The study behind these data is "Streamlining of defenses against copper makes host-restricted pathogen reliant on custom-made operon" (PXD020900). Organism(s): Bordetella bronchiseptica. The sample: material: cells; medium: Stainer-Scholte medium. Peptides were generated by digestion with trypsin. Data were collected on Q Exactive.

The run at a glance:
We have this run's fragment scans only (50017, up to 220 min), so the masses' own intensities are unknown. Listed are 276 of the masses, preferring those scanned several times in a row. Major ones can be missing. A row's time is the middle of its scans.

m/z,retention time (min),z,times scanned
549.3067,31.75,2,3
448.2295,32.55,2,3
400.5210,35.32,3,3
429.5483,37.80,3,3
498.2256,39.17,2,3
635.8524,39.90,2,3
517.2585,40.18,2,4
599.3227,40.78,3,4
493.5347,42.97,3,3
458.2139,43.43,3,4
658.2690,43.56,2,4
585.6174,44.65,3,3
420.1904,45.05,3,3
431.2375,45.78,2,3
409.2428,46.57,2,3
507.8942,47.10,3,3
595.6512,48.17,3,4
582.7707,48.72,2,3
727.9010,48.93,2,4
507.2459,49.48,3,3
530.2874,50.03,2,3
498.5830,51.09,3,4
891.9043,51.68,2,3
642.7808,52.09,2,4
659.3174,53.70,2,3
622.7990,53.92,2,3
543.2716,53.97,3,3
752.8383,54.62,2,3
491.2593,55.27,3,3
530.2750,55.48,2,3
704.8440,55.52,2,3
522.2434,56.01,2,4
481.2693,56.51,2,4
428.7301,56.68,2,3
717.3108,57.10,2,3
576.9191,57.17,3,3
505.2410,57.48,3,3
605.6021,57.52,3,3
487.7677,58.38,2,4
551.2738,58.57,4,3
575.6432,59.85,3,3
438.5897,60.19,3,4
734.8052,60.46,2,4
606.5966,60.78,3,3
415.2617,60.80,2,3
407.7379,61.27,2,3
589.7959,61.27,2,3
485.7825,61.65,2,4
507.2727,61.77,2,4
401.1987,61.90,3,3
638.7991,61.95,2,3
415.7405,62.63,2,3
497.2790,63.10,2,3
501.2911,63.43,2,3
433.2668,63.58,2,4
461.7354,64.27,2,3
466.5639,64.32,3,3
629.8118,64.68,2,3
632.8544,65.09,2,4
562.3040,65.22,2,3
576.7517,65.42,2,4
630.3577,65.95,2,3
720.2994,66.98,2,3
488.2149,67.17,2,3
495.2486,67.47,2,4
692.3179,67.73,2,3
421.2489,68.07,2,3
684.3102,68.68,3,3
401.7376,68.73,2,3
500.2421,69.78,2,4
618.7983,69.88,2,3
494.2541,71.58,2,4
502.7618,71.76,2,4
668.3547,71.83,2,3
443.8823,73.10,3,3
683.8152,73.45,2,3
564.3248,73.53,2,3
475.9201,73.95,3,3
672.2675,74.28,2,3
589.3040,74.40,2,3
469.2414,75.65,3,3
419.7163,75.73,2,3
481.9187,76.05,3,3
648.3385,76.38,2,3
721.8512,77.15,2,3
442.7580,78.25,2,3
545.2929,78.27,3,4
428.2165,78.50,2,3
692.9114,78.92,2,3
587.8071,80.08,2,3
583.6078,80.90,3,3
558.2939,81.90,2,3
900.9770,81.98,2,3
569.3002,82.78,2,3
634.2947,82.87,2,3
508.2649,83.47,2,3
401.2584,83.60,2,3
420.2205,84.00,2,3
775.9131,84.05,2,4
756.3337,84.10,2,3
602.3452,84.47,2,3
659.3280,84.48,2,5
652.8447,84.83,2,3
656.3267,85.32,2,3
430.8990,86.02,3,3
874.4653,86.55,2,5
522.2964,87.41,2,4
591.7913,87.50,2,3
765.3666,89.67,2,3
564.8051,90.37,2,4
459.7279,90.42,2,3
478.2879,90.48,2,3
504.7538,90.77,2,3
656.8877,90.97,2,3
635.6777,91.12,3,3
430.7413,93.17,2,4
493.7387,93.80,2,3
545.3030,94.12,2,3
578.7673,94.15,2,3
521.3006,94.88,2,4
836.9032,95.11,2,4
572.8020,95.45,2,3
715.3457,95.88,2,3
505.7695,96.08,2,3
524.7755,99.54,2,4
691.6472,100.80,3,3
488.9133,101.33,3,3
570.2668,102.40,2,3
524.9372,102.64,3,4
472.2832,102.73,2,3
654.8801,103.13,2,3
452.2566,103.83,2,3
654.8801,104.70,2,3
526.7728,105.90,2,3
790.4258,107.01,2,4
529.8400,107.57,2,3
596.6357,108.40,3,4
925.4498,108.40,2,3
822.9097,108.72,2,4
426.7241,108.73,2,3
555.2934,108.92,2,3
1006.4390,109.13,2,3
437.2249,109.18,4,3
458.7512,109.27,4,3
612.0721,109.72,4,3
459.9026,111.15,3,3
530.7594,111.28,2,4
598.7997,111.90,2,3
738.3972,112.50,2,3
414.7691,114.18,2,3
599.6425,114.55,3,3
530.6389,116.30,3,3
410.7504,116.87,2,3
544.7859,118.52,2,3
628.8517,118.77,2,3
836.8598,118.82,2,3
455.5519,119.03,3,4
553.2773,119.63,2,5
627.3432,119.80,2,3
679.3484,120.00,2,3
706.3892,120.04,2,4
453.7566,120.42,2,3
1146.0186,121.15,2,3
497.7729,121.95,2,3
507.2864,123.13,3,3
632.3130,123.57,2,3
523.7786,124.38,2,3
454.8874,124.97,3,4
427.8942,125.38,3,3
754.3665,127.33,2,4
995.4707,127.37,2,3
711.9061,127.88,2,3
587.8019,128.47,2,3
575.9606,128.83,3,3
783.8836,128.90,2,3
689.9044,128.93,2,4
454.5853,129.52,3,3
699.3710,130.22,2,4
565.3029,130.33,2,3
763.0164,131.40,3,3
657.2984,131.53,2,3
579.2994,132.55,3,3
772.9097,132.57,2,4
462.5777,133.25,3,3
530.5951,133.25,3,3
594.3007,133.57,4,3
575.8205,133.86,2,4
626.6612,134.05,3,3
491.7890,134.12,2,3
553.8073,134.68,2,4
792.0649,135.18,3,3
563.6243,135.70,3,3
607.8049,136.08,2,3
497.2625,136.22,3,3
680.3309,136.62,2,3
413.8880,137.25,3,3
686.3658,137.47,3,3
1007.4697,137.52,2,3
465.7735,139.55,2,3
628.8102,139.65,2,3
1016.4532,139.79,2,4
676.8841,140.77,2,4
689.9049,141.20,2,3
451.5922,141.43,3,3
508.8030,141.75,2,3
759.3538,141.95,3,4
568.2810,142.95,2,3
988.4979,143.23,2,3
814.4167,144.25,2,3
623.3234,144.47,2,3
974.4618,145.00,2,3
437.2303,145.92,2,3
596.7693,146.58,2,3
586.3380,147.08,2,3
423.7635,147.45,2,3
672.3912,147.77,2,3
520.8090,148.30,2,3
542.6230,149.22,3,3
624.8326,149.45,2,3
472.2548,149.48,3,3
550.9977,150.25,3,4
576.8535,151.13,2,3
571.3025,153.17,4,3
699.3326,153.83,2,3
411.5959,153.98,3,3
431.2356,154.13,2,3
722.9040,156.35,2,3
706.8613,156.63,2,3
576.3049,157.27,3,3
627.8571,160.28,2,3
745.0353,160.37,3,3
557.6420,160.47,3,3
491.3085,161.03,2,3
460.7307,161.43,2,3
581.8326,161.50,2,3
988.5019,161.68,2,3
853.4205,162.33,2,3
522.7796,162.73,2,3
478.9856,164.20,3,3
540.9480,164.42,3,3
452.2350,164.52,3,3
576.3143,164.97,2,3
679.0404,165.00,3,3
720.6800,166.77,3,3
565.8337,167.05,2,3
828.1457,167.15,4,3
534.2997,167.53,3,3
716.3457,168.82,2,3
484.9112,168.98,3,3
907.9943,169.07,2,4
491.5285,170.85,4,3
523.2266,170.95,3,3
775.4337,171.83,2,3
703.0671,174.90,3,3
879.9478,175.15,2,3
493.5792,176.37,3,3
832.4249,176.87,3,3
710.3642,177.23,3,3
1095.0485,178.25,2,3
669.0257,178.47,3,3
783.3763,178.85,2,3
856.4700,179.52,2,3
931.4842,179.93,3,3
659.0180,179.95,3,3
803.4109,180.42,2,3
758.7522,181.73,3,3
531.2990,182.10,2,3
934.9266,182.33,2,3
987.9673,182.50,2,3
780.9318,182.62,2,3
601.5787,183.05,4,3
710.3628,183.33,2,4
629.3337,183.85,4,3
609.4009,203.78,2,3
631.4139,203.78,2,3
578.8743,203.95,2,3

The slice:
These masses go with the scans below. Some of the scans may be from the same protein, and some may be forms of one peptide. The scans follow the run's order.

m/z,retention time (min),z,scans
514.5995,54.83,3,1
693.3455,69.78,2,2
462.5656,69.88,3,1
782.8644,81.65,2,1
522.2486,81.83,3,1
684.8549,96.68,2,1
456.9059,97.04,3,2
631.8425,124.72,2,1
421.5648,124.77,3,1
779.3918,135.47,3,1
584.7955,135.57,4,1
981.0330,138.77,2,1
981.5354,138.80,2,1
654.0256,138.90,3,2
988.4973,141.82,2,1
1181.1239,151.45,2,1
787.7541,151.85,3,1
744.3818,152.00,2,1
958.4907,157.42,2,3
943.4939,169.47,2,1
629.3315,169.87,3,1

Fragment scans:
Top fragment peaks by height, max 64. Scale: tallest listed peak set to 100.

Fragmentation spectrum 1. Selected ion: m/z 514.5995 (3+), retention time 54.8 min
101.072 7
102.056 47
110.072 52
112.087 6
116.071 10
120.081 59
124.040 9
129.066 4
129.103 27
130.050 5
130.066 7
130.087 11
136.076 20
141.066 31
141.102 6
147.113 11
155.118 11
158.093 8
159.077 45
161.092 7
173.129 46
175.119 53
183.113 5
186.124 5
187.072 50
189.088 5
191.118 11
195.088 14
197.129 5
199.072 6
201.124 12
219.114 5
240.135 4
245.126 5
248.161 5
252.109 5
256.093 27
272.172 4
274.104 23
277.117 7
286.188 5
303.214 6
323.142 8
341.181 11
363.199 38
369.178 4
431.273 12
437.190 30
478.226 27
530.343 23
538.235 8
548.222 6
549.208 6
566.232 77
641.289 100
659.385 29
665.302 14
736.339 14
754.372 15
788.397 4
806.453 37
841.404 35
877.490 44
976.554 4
ID: HGGANEVAFEVQKR
Reliability: 99%
Source protein: Citrate synthase (prpC, A0ABR4RIM4)
Annotation: y1+ +R 175.119, y2+ +K 303.214, y3+ +Q 431.273, y4+ +V 530.343, y5+ +E 659.385, y6+ +F 806.453, y7+ +A 877.490, y8+ +V 976.554, b2+ +HG 195.088, b3+ +G 252.109, b5+ +AN 437.190, b6+ +E 566.232, b7+ +V 665.302, b8+ +A 736.339, y1-NH3+ 158.093, y2-NH3+ 286.188, b6-H2O+ 548.222, b6-NH3+ 549.208, a6+ 538.235, GA internal 129.066, AF-CO internal 191.118, AF internal 219.114, FE internal 277.117, Imm-Q 101.072, Imm-E 102.056, Imm-H 110.072, Imm-R-NH3 112.087, Imm-F 120.081
Likely co-fragmented peptide: GESIYDTSR (2+), giving b2+ 187.072, b3+ 274.104, y3+ 363.199, y4+ 478.226, y5+ 641.289, y6+ 754.372, y7+ 841.404

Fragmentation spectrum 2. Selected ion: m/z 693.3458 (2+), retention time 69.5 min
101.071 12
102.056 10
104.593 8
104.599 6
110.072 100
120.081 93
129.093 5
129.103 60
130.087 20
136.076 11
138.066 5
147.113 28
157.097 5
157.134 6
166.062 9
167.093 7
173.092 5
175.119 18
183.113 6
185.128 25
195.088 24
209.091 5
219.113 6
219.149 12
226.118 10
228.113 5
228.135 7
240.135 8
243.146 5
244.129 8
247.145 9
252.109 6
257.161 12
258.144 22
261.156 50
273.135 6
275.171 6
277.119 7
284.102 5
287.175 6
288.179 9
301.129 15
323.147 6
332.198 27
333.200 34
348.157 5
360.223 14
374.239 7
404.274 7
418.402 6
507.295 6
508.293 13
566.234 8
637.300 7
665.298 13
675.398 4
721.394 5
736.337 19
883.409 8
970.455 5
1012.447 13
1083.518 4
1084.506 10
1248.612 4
Relative to scan 1, the neutral mass is about 156.10 Da lighter. The peaks in common include that scan's b2+, b3+, b6+, b7+ and b8+. Moved by the same mass: scan 1's y2+ to 147.113 (y1+ here), y3+ to 275.171 (y2+ here), y4+ to 374.239 (y3+ here), y7+ to 721.394 (y6+ here).
ID: HGGANEVAFEVQK
Reliability: 99%
Source protein: Citrate synthase (prpC, A0ABR4RIM4)
Annotation: y1+ +K 147.113, y2+ +Q 275.171, y3+ +V 374.239, y6+ +AFE 721.394, y12+ 1248.612, b2+ +HG 195.088, b3+ +G 252.109, b4+ +A 323.147, b6+ +NE 566.234, b7+ +V 665.298, b8+ +A 736.337, b9+ +F 883.409, b10+ +E 1012.447, y1-H2O+ 129.103, y1-NH3+ 130.087, y2-H2O+ 257.161, y2-NH3+ 258.144, a2+ 167.093, AF internal 219.113, VQ internal 228.135, FE internal 277.119, AFE internal 348.157, Imm-Q 101.071, Imm-E 102.056, Imm-H 110.072, Imm-F 120.081

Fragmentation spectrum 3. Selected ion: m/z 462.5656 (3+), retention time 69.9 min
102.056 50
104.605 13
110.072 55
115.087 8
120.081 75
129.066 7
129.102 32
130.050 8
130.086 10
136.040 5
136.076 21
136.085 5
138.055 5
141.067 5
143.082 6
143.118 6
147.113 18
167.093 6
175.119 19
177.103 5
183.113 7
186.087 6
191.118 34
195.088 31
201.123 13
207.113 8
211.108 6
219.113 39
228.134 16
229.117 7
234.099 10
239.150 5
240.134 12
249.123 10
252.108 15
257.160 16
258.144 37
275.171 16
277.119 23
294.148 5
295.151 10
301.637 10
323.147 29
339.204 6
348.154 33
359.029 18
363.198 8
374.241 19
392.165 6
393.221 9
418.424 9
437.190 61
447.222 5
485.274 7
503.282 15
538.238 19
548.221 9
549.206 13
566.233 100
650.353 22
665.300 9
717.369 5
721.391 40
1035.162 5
The same neutral mass as scan 2, in a different charge state and at about the same time. The peaks in common include scan 2's b3+, b4+, b6+, b7+, y1+, y2+, y3+ and y6+.
ID: HGGANEVAFEVQK
Reliability: 99%
Source protein: Citrate synthase (prpC, A0ABR4RIM4)
Annotation: y1+ +K 147.113, y2+ +Q 275.171, y3+ +V 374.241, y4+ +E 503.282, y5+ +F 650.353, y6+ +A 721.391, b2+ +HG 195.088, b3+ +G 252.108, b4+ +A 323.147, b5+ +N 437.190, b6+ +E 566.233, b7+ +V 665.300, y1-H2O+ 129.102, y1-NH3+ 130.086, y2-H2O+ 257.160, y2-NH3+ 258.144, y4-H2O+ 485.274, b3-H2O+ 234.099, b6-H2O+ 548.221, b6-NH3+ 549.206, a2+ 167.093, a4+ 295.151, a6+ 538.238, GA internal 129.066, AN internal 186.087, AF-CO internal 191.118, EV-CO internal 201.123, EV-H2O internal 211.108, AF internal 219.113, VQ internal 228.134, EV internal 229.117, FE-CO internal 249.123, FE internal 277.119, AFE internal 348.154, EVAF internal 447.222, Imm-E 102.056, Imm-H 110.072, Imm-F 120.081

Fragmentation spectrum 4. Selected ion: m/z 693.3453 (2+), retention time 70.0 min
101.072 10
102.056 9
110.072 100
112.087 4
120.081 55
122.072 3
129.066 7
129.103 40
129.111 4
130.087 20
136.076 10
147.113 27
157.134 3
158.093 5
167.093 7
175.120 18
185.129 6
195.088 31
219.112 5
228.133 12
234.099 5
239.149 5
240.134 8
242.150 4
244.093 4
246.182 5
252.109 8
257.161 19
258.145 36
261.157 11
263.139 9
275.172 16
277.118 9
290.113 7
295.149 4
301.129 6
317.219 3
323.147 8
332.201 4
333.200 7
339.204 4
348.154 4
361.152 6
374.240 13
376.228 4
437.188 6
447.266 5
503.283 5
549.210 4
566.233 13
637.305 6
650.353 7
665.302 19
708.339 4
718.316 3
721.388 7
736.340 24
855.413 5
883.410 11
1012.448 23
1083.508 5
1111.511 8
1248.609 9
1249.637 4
Same precursor as scan 2. The peaks in common include that scan's b7+, b8+, b9+, b10+, y1+, y2+, y3+ and y6+.
ID: HGGANEVAFEVQK
Reliability: 99%
Source protein: Citrate synthase (prpC, A0ABR4RIM4)
Annotation: y1+ +K 147.113, y2+ +Q 275.172, y3+ +V 374.240, y4+ +E 503.283, y5+ +F 650.353, y6+ +A 721.388, b2+ +HG 195.088, b3+ +G 252.109, b4+ +A 323.147, b5+ +N 437.188, b6+ +E 566.233, b7+ +V 665.302, b8+ +A 736.340, b9+ +F 883.410, b10+ +E 1012.448, b11+ +V 1111.511, y1-H2O+ 129.103, y1-NH3+ 130.087, y2-H2O+ 257.161, y2-NH3+ 258.145, b3-H2O+ 234.099, b6-NH3+ 549.210, a2+ 167.093, a4+ 295.149, a7+ 637.305, a8+ 708.339, a9+ 855.413, GA internal 129.066, AF internal 219.112, VQ internal 228.133, NE internal 244.093, FE internal 277.118, AFE internal 348.154, Imm-Q 101.072, Imm-E 102.056, Imm-H 110.072, Imm-F 120.081

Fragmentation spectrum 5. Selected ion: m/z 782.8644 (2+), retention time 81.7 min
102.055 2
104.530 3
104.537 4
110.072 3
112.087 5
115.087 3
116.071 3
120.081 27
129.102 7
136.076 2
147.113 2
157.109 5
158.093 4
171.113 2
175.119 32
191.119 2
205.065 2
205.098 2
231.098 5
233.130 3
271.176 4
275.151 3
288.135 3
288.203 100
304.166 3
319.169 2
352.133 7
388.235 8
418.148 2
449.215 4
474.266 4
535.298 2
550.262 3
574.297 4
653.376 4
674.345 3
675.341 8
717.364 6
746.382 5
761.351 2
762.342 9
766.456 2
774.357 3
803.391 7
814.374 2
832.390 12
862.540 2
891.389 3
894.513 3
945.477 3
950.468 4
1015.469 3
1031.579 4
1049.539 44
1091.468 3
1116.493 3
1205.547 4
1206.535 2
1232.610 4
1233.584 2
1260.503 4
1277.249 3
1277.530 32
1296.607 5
ID: RYETPDEAEADIR
Reliability: 99%
Source protein: Citrate synthase (prpC, A0ABR4RIM4)
Annotation: y1+ +R 175.119, y2+ +I 288.203, y4+ +AD 474.266, y6+ +AE 674.345, y7+ +E 803.391, y9+ +PD 1015.469, b3+ +RYE 449.215, b4+ +T 550.262, b6+ +PD 762.342, b7+ +E 891.389, b9+ +AE 1091.468, b11+ +AD 1277.530, y1-H2O+ 157.109, y1-NH3+ 158.093, y2-NH3+ 271.176, b11-NH3+ 1260.503, precursor-NH3++ 774.357, ET internal 231.098, Imm-E 102.055, Imm-R-NH3 112.087, Imm-Y 136.076

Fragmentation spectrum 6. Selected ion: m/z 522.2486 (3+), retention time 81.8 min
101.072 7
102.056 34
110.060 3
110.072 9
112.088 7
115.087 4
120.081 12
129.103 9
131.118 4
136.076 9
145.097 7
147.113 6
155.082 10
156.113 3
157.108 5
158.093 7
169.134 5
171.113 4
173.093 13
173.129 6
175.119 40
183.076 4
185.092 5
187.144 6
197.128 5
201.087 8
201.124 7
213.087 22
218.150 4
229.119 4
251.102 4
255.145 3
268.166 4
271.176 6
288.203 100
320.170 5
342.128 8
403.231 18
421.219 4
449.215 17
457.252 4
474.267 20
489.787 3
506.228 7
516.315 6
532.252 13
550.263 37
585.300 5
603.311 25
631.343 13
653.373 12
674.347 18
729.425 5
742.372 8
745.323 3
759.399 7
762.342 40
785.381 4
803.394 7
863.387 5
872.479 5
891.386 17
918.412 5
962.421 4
The same neutral mass as scan 5, in a different charge state and at about the same time. The peaks in common include scan 5's b4+, b6+, b7+, y1+, y2+, y4+, y6+ and y7+.
ID: RYETPDEAEADIR
Reliability: 99%
Source protein: Citrate synthase (prpC, A0ABR4RIM4)
Annotation: y1+ +R 175.119, y2+ +I 288.203, y3+ +D 403.231, y4+ +A 474.267, y5+ +E 603.311, y6+ +A 674.347, y7+ +E 803.394, y8+ +D 918.412, b2+ +RY 320.170, b3+ +E 449.215, b4+ +T 550.263, b6+ +PD 762.342, b7+ +E 891.386, b8+ +A 962.421, y1-H2O+ 157.108, y1-NH3+ 158.093, y2-NH3+ 271.176, y5-H2O+ 585.300, y7-H2O+ 785.381, b4-H2O+ 532.252, b6-NH3+ 745.323, a3+ 421.219, a7+ 863.387, EA-CO internal 173.093, EA-H2O internal 183.076, PD-CO internal 185.092, EA internal 201.087, DI-CO internal 201.124, PD internal 213.087, DI internal 229.119, PDE internal 342.128, Imm-E 102.056, Imm-R-NH3 112.088, Imm-Y 136.076

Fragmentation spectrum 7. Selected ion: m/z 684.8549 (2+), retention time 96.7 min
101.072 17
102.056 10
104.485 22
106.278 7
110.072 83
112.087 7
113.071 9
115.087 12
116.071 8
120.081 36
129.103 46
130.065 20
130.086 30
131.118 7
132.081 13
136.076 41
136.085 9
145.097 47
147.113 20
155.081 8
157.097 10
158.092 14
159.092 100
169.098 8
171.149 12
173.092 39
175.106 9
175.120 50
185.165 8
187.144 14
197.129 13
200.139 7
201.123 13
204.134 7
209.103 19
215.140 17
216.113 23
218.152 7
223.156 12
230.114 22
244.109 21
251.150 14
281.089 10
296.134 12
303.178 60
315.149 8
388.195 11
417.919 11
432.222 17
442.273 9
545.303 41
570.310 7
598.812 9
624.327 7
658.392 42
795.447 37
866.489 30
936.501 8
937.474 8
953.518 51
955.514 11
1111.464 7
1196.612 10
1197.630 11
ID: TAGWSAHIIEQR
Reliability: 99%
Source protein: Citrate synthase (prpC, A0ABR4RIM4)
Annotation: y1+ +R 175.120, y2+ +Q 303.178, y3+ +E 432.222, y4+ +I 545.303, y5+ +I 658.392, y6+ +H 795.447, y7+ +A 866.489, y8+ +S 953.518, y9++ +W 570.310, y10+ +G 1196.612, y10++ 598.812, b2+ +TA 173.092, b3+ +G 230.114, b9+ 937.474, y1-NH3+ 158.092, y8-NH3+ 936.501, b2-H2O+ 155.081, a2+ 145.097, AH internal 209.103, GW-CO internal 216.113, HI-CO internal 223.156, GW internal 244.109, HI internal 251.150, SAH internal 296.134, Imm-Q 101.072, Imm-E 102.056, Imm-H 110.072, Imm-R-NH3 112.087, Imm-W 159.092

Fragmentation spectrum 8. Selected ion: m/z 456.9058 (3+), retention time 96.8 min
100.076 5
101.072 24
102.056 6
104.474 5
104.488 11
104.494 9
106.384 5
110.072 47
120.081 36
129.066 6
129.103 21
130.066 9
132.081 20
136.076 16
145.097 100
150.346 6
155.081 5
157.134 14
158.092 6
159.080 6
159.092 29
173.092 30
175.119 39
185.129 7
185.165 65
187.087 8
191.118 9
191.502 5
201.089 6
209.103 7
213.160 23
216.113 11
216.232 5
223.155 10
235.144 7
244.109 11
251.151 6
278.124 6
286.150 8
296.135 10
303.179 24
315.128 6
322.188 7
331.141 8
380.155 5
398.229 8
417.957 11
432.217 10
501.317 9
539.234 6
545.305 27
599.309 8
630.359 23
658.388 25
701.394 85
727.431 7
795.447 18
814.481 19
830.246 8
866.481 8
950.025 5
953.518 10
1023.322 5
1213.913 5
The same neutral mass as scan 7, at another charge and at about the same time. Shared peaks include that scan's y1+, y2+, y3+, y4+, y5+, y6+, y7+ and y8+.
ID: TAGWSAHIIEQR
Reliability: 99%
Source protein: Citrate synthase (prpC, A0ABR4RIM4)
Annotation: y1+ +R 175.119, y2+ +Q 303.179, y3+ +E 432.217, y4+ +I 545.305, y5+ +I 658.388, y6+ +H 795.447, y6++ 398.229, y7+ +A 866.481, y8+ +S 953.518, b2+ +TA 173.092, y1-NH3+ 158.092, y2-NH3+ 286.150, b2-H2O+ 155.081, a2+ 145.097, SAH-H2O internal 278.124, SAH internal 296.135, AHI internal 322.188, GWS internal 331.141, Imm-Q 101.072, Imm-E 102.056, Imm-H 110.072, Imm-W 159.092
Likely co-fragmented peptide: VLAENLVR (2+), giving b2+ 213.160, y4+ 501.317, y5+ 630.359, y6+ 701.394, y7+ 814.481

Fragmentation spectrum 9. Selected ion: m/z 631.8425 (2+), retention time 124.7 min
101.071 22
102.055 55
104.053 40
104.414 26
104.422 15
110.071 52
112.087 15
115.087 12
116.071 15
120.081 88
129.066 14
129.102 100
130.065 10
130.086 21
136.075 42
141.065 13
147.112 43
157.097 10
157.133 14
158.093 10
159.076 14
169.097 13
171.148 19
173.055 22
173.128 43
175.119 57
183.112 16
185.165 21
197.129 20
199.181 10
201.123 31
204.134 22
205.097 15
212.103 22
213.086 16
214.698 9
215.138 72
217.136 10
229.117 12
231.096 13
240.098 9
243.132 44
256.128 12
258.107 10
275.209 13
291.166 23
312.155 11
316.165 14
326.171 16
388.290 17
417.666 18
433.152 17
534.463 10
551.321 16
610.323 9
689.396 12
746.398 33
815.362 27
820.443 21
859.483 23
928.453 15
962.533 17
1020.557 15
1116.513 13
ID: LETVMWDIKK
Reliability: 99%
Source protein: Citrate synthase (prpC, A0ABR4RIM4)
Annotation: y1+ +K 147.112, y2+ +K 275.209, y3+ +I 388.290, y5+ +WD 689.396, y6+ +M 820.443, y8+ +TV 1020.557, b2+ +LE 243.132, y1-H2O+ 129.102, y1-NH3+ 130.086, b3-H2O+ 326.171, a2+ 215.138, MWD internal 433.152, Imm-E 102.055, Imm-M 104.053

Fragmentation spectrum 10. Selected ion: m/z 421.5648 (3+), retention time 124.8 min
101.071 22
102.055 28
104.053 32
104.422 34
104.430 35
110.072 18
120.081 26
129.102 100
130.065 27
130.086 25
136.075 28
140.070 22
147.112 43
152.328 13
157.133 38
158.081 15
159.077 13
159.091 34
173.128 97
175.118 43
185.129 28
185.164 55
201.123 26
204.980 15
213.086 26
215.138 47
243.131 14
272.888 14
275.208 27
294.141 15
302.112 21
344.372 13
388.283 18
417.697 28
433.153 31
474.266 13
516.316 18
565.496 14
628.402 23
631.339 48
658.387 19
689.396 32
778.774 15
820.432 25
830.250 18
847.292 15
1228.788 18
Same neutral mass as scan 9, in a different charge state and at about the same time. Recurring here: scan 9's b2+, y1+, y2+, y5+ and y6+.
ID: LETVMWDIKK
Reliability: 99%
Source protein: Citrate synthase (prpC, A0ABR4RIM4)
Annotation: y1+ +K 147.112, y2+ +K 275.208, y5+ +WDI 689.396, y6+ +M 820.432, b2+ +LE 243.131, y1-H2O+ 129.102, y1-NH3+ 130.086, a2+ 215.138, MWD internal 433.153, Imm-E 102.055, Imm-M 104.053, Imm-W 159.091

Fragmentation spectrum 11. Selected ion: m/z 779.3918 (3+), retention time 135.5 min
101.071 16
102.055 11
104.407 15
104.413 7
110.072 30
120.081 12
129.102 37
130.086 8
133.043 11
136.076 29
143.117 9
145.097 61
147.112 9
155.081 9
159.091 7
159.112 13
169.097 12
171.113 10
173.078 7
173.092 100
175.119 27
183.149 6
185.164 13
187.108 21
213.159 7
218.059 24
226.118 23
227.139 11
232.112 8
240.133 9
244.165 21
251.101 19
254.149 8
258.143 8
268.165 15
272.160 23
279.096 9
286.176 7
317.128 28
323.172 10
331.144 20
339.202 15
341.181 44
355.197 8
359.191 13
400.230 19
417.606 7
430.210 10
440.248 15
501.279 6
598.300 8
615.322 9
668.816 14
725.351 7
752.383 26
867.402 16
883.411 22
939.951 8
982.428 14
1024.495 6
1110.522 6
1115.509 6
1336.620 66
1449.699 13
ID: TAVSVLGC(cam)VLPEKDDHNTPGAR
Reliability: 99%
Source protein: Citrate synthase (prpC, A0ABR4RIM4)
Annotation: y1+ +R 175.119, y4+ +PGA 400.230, y5+ +T 501.279, y6+ +N 615.322, y7+ +H 752.383, y8+ +D 867.402, y9+ +D 982.428, y10+ +K 1110.522, y12+ +PE 1336.620, y12++ 668.816, y13+ +L 1449.699, y13++ 725.351, y16++ +GC(cam)V 883.411, y17++ +L 939.951, b2+ +TA 173.092, b3+ +V 272.160, b4+ +S 359.191, y6-NH3+ 598.300, y19-NH3++ 1024.495, b2-H2O+ 155.081, b3-H2O+ 254.149, b4-H2O+ 341.181, b5-H2O+ 440.248, a2+ 145.097, a3+ 244.165, AV-CO internal 143.117, VS-CO internal 159.112, VS-H2O internal 169.097, AV internal 171.113, VL-CO internal 185.164, VS internal 187.108, VL internal 213.159, GC(cam) internal 218.059, PGA internal 226.118, EK-H2O internal 240.133, EK internal 258.143, VSV-H2O internal 268.165, VSV internal 286.176, GC(cam)V internal 317.128, LGC(cam) internal 331.144, PEK internal 355.197, VLGC(cam) internal 430.210, Imm-E 102.055, Imm-H 110.072, Imm-C(cam) 133.043

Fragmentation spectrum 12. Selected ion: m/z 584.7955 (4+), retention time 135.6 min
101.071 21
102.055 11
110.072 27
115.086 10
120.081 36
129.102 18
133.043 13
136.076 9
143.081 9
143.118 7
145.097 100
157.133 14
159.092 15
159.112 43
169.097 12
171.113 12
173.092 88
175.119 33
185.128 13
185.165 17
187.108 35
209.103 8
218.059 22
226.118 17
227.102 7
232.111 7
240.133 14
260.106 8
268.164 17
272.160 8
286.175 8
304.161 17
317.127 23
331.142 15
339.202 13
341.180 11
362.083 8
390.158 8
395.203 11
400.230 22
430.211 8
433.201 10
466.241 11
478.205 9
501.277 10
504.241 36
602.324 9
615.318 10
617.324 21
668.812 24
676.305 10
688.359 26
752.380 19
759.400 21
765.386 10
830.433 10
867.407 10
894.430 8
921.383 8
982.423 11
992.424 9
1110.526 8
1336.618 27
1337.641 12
Same neutral mass as scan 11, at another charge and at about the same time. The peaks in common include scan 11's y5+, y6+, y7+, y8+, y9+, y10+, y12+ and y12++.
ID: TAVSVLGC(cam)VLPEKDDHNTPGAR
Reliability: 99%
Source protein: Citrate synthase (prpC, A0ABR4RIM4)
Annotation: y1+ +R 175.119, y4+ +PGA 400.230, y5+ +T 501.277, y6+ +N 615.318, y7+ +H 752.380, y8+ +D 867.407, y9+ +D 982.423, y10+ +K 1110.526, y12+ +PE 1336.618, y12++ 668.812, b2+ +TA 173.092, b3+ +V 272.160, b4-H2O+ 341.180, a2+ 145.097, PGA internal 226.118, VSV-H2O internal 268.164, VSV internal 286.175, GC(cam)V internal 317.127, LGC(cam) internal 331.142, VLGC(cam) internal 430.211, Imm-E 102.055, Imm-H 110.072, Imm-C(cam) 133.043

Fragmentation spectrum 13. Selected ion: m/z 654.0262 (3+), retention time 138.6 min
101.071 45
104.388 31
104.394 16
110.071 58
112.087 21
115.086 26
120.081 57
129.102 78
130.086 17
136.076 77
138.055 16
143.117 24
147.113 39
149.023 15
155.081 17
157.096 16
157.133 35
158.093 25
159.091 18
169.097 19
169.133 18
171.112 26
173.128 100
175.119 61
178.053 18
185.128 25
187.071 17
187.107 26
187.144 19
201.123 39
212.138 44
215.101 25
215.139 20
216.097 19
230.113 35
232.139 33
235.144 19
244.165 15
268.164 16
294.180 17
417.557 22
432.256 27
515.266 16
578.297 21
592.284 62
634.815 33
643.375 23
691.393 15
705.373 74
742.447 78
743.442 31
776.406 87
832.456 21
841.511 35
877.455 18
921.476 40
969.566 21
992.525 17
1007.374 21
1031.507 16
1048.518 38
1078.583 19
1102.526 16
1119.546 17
ID: KSVALSGVVAGNTALC(cam)TVGR
Reliability: 99%
Source protein: Citrate synthase (prpC, A0ABR4RIM4)
Annotation: y1+ +R 175.119, y2+ +G 232.139, y4+ +TV 432.256, y5+ +C(cam) 592.284, y6+ +L 705.373, y7+ +A 776.406, y8+ +T 877.455, y10+ +GN 1048.518, y11+ +A 1119.546, b7+ 643.375, b8+ +V 742.447, b9+ +V 841.511, b11+ +AG 969.566, y1-NH3+ 158.093, y11-NH3+ 1102.526, Imm-R-NH3 112.087

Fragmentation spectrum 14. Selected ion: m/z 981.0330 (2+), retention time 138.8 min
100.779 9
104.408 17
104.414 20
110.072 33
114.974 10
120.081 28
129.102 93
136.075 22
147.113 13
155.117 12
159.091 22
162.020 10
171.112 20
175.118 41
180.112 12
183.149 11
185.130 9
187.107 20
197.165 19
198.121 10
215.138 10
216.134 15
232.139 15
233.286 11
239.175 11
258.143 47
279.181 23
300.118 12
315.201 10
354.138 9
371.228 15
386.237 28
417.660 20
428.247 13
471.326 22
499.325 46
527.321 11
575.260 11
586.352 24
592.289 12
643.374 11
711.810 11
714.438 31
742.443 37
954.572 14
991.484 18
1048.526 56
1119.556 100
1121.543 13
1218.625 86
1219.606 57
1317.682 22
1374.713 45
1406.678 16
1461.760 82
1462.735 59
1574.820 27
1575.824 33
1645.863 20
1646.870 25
ID: KSVALSGVVAGNTALC(cam)TVGR with an M+1 precursor
Reliability: 99%
Source protein: Citrate synthase (prpC, A0ABR4RIM4)
Annotation: y1+ +R 175.118, y2+ +G 232.139, y5+ +C(cam)TV 592.289, y9+ 991.484, y10+ +G 1048.526, y11+ +A 1119.556, y12+ +V 1218.625, y13+ +V 1317.682, y14+ +G 1374.713, y15+ +S 1461.760, y16+ +L 1574.820, y17+ +A 1645.863, b2+ +KS 216.134, b3+ +V 315.201, b4+ +A 386.237, b5+ +L 499.325, b6+ +S 586.352, b7+ +G 643.374, b8+ +V 742.443, y5-NH3+ 575.260, b2-H2O+ 198.121, a5+ 471.326, VA internal 171.112, AL internal 185.130, SV internal 187.107, SVA internal 258.143, SVAL internal 371.228, y16+ iso1 1575.824, y17+ iso1 1646.870

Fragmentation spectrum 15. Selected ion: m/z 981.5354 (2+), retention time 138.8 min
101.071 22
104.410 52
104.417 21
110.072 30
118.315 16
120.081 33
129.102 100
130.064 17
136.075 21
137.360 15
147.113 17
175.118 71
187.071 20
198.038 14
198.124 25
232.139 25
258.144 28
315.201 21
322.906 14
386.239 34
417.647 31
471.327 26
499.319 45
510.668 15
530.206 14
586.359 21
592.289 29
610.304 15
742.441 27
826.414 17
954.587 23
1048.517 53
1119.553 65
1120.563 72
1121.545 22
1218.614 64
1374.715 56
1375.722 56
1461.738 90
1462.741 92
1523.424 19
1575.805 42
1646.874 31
ID: KSVALSGVVAGNTALC(cam)TVGR with an M+2 precursor
Reliability: 99%
Source protein: Citrate synthase (prpC, A0ABR4RIM4)
Annotation: y1+ +R 175.118, y2+ +G 232.139, y5+ +C(cam)TV 592.289, y10+ 1048.517, y11+ +A 1119.553, y12+ +V 1218.614, y14+ +GV 1374.715, y15+ +S 1461.738, b3+ +KSV 315.201, b4+ +A 386.239, b5+ +L 499.319, b6+ +S 586.359, b8+ +GV 742.441, b2-H2O+ 198.124, a5+ 471.327, SVA internal 258.144, y11+ iso1 1120.563, y14+ iso1 1375.722, y15+ iso1 1462.741

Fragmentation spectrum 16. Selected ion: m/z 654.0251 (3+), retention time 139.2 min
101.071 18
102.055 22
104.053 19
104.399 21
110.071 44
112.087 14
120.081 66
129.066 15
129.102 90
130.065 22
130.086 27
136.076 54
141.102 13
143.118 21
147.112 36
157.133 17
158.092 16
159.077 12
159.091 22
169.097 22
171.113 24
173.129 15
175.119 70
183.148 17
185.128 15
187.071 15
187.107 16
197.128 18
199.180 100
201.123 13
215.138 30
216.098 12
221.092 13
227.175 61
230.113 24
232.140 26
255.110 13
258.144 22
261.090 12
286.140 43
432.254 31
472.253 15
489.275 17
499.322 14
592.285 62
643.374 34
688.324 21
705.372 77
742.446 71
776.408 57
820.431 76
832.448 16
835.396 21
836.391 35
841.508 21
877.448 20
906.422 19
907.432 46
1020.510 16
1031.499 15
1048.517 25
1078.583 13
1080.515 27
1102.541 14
Same precursor as scan 13. Shared peaks include scan 13's y1+, y2+, y4+, y5+, y6+, y7+, y8+ and y10+.
ID: KSVALSGVVAGNTALC(cam)TVGR
Reliability: 99%
Source protein: Citrate synthase (prpC, A0ABR4RIM4)
Annotation: y1+ +R 175.119, y2+ +G 232.140, y4+ +TV 432.254, y5+ +C(cam) 592.285, y6+ +L 705.372, y7+ +A 776.408, y8+ +T 877.448, y10+ +GN 1048.517, b5+ 499.322, b7+ +SG 643.374, b8+ +V 742.446, b9+ +V 841.508, y1-NH3+ 158.092, y10-NH3+ 1031.499, y11-NH3+ 1102.541, SVA internal 258.144, Imm-R-NH3 112.087
Likely co-fragmented peptide: ADVLAFSEAPER (2+), giving b2+ 187.071, b3+ 286.140, y4+ 472.253, y6+ 688.324, y7+ 835.396

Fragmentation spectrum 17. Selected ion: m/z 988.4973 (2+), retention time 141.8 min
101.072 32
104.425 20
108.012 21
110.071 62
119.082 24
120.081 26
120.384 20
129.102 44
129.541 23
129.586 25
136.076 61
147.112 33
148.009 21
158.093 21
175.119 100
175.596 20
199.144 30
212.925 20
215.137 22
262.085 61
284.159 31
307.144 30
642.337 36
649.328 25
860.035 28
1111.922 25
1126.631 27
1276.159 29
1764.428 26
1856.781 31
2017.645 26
ID: not identified

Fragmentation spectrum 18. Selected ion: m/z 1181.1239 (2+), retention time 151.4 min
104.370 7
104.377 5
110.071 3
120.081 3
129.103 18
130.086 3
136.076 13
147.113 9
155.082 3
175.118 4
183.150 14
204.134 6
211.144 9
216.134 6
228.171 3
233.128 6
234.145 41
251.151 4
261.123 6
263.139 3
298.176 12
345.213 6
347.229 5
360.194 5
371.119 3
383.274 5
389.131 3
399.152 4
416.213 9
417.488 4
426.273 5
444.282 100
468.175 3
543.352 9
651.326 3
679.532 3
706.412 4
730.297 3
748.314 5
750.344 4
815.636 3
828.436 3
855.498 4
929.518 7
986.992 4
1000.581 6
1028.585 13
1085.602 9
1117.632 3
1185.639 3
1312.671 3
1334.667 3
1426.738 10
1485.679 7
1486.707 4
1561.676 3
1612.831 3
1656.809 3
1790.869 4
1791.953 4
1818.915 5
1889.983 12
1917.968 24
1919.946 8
ID: IIRPTANYVGPEDQTYVPISK
Reliability: 99%
Source protein: Citrate synthase (prpC, A0ABR4RIM4)
Annotation: y1+ +K 147.113, y2+ +S 234.145, y3+ +I 347.229, y4+ +P 444.282, y5+ +V 543.352, y6+ +Y 706.412, b3+ +IIR 383.274, b8+ 929.518, b9+ +V 1028.585, b10+ +G 1085.602, b13+ +PED 1426.738, b15++ +QT 828.436, b16+ +Y 1818.915, b17+ +V 1917.968, y1-H2O+ 129.103, y1-NH3+ 130.086, y2-H2O+ 216.134, y4-H2O+ 426.273, a17+ 1889.983, GP internal 155.082, PI-CO internal 183.150, PI internal 211.144, YV internal 263.139, PIS internal 298.176, YVP internal 360.194, GPED internal 399.152, Imm-Y 136.076

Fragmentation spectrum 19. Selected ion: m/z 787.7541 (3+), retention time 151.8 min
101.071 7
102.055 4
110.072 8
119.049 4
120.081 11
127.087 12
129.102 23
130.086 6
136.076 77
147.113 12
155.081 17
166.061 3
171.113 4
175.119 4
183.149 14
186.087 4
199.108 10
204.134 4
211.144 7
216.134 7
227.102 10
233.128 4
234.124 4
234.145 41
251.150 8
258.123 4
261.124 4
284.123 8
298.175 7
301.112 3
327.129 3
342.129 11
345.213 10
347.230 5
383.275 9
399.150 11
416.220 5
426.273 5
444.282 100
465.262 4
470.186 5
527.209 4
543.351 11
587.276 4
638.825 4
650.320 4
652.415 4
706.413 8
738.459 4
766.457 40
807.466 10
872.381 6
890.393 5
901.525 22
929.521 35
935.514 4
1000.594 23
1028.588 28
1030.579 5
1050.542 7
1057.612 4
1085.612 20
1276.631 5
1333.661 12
Same neutral mass as scan 18, at another charge and at about the same time. Shared peaks include scan 18's b9+, b10+, y1+, y2+, y3+, y4+, y5+ and y6+.
ID: IIRPTANYVGPEDQTYVPISK
Reliability: 99%
Source protein: Citrate synthase (prpC, A0ABR4RIM4)
Annotation: y1+ +K 147.113, y2+ +S 234.145, y3+ +I 347.230, y4+ +P 444.282, y5+ +V 543.351, y6+ +Y 706.413, y7+ +T 807.466, y8+ +Q 935.514, y9+ +D 1050.542, y11+ +PE 1276.631, y11++ 638.825, y12+ +G 1333.661, b3+ +IIR 383.275, b6+ +PTA 652.415, b7+ +N 766.457, b8+ +Y 929.521, b8++ 465.262, b9+ +V 1028.588, b10+ +G 1085.612, y1-H2O+ 129.102, y1-NH3+ 130.086, y2-H2O+ 216.134, y4-H2O+ 426.273, a7+ 738.459, a8+ 901.525, a9+ 1000.594, a10+ 1057.612, GP-CO internal 127.087, GP internal 155.081, PT-CO internal 171.113, PI-CO internal 183.149, AN internal 186.087, PT internal 199.108, PI internal 211.144, PE internal 227.102, GPE internal 284.123, PIS internal 298.175, PED internal 342.129, GPED internal 399.150, PEDQ internal 470.186, Imm-Q 101.071, Imm-E 102.055, Imm-Y 136.076

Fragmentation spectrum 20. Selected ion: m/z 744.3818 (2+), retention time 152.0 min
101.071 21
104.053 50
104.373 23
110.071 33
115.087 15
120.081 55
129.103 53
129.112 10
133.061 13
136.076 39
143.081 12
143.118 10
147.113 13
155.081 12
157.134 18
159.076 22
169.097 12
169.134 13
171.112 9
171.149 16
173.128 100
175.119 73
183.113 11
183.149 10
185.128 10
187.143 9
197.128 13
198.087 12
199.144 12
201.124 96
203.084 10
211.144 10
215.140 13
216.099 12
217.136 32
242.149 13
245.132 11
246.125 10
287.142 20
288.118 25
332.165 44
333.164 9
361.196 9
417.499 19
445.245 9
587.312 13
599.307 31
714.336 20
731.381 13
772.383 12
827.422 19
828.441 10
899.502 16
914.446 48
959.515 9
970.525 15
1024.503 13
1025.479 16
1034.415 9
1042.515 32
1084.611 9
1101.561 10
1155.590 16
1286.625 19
ID: SAEVMAAQLPLSDR
Reliability: 95%
Source protein: AAA domain protein (L490_1609, A0ABR4RDG5)
Annotation: y1+ +R 175.119, y5+ 587.312, y7+ +QL 828.441, y8+ +A 899.502, y9+ +A 970.525, y10+ +M 1101.561, b2+ +SA 159.076, b3+ +E 288.118, Imm-Q 101.071, Imm-M 104.053, Imm-R 129.112
Likely co-fragmented peptide: SIMLQSIDTHWR (2+), giving b2+ 201.124, b3+ 332.165, y2+ 361.196, b4+ 445.245, y4+ 599.307, y7+ 914.446, y9+ 1155.590, y10+ 1286.625

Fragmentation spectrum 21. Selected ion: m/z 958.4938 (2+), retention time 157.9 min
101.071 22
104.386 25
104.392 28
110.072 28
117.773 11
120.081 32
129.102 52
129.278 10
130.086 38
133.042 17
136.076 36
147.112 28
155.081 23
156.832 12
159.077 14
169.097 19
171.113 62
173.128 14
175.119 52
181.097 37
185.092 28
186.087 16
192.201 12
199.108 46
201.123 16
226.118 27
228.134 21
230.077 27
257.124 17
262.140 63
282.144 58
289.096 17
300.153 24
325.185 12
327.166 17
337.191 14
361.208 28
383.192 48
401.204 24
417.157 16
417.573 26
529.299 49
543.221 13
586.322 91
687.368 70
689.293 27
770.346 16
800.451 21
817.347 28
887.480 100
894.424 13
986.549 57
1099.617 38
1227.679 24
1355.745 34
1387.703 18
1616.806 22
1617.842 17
ID: unidentified

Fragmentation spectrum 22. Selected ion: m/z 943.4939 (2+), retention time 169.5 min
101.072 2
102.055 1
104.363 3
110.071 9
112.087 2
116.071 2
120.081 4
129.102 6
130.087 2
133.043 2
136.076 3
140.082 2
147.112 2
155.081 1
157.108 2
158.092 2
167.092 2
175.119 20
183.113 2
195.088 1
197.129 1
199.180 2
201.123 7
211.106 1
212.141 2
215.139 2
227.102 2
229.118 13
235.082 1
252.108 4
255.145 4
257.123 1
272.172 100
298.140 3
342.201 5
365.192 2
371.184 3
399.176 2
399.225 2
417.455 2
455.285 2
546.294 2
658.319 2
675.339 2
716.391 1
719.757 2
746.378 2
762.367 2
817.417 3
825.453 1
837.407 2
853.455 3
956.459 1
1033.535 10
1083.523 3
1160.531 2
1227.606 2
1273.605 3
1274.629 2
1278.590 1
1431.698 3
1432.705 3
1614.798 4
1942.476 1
ID: EVIIGFGHPVYTVSDPR
Reliability: 99%
Source protein: Citrate synthase (prpC, A0ABR4RIM4)
Annotation: y1+ +R 175.119, y2+ +P 272.172, y7+ 837.407, y9+ +PV 1033.535, y11+ +GH 1227.606, y13+ +GF 1431.698, b2+ +EV 229.118, b3+ +I 342.201, b4+ +I 455.285, b7+ +GFG 716.391, b8+ +H 853.455, b15+ 1614.798, y1-H2O+ 157.108, y1-NH3+ 158.092, y2-NH3+ 255.145, b2-H2O+ 211.106, a1+ 102.055, a2+ 201.123, GH-CO internal 167.092, GH internal 195.088, PV internal 197.129, GFGH internal 399.176, Imm-H 110.071, Imm-R-NH3 112.087, Imm-F 120.081, Imm-Y 136.076, y13+ iso1 1432.705

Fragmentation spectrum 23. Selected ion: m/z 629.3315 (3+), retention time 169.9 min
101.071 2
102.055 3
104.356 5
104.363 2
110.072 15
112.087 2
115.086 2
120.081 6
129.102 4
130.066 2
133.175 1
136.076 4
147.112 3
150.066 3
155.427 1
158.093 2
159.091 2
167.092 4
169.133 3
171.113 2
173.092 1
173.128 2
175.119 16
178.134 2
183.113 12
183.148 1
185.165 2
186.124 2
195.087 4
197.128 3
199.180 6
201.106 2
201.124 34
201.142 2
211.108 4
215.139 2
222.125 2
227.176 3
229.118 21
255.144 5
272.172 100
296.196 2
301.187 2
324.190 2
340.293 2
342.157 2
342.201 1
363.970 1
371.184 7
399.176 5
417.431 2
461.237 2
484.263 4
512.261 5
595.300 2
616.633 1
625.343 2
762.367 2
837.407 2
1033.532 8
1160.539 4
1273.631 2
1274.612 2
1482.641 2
The same neutral mass as scan 22, at another charge and at about the same time. The peaks in common include that scan's b2+, b3+, y1+, y2+, y7+ and y9+.
ID: EVIIGFGHPVYTVSDPR
Reliability: 90%
Source protein: Citrate synthase (prpC, A0ABR4RIM4)
Annotation: y1+ +R 175.119, y2+ +P 272.172, y7+ 837.407, y9+ +PV 1033.532, b2+ +EV 229.118, b3+ +I 342.201, y1-NH3+ 158.093, y2-NH3+ 255.144, b2-H2O+ 211.108, b3-H2O+ 324.190, a1+ 102.055, a2+ 201.124, GH-CO internal 167.092, PV-CO internal 169.133, IG internal 171.113, GH internal 195.087, PV internal 197.128, II-CO internal 199.180, II internal 227.176, FGH internal 342.157, GFGH internal 399.176, PVYT internal 461.237, Imm-H 110.072, Imm-R-NH3 112.087, Imm-F 120.081, Imm-Y 136.076

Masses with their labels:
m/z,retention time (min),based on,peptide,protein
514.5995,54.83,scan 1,HGGANEVAFEVQKR,prpC
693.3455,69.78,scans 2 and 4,HGGANEVAFEVQK,prpC
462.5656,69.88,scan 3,HGGANEVAFEVQK,prpC
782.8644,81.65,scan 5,RYETPDEAEADIR,prpC
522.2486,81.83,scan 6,RYETPDEAEADIR,prpC
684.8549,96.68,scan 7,TAGWSAHIIEQR,prpC
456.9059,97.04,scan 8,TAGWSAHIIEQR,prpC
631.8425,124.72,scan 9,LETVMWDIKK,prpC
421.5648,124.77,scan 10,LETVMWDIKK,prpC
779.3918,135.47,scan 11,TAVSVLGC(cam)VLPEKDDHNTPGAR,prpC
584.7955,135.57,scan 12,TAVSVLGC(cam)VLPEKDDHNTPGAR,prpC
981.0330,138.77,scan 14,KSVALSGVVAGNTALC(cam)TVGR with an M+1 precursor,prpC
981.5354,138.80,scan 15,KSVALSGVVAGNTALC(cam)TVGR with an M+2 precursor,prpC
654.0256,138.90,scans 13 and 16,KSVALSGVVAGNTALC(cam)TVGR,prpC
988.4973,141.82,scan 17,unlabelled,-
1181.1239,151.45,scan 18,IIRPTANYVGPEDQTYVPISK,prpC
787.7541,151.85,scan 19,IIRPTANYVGPEDQTYVPISK,prpC
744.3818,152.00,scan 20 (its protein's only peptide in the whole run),SAEVMAAQLPLSDR,AAA domain protein (A0ABR4RDG5) (rests on one peptide)
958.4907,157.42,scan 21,unlabelled,-
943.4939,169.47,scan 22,EVIIGFGHPVYTVSDPR,prpC
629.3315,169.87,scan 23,EVIIGFGHPVYTVSDPR,prpC

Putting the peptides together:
- Scans 1, 2, 3, 4, 5, 6, 7, 8, 9, 10, 11, 12, 13, 14, 15, 16, 18, 19, 22 and 23: 9 peptides of Citrate synthase (prpC, A0ABR4RIM4). These scans cover residues 29-48, 123-144, 246-271, 278-294, 321-330, 362-373 and 378-398 of its 400 residues.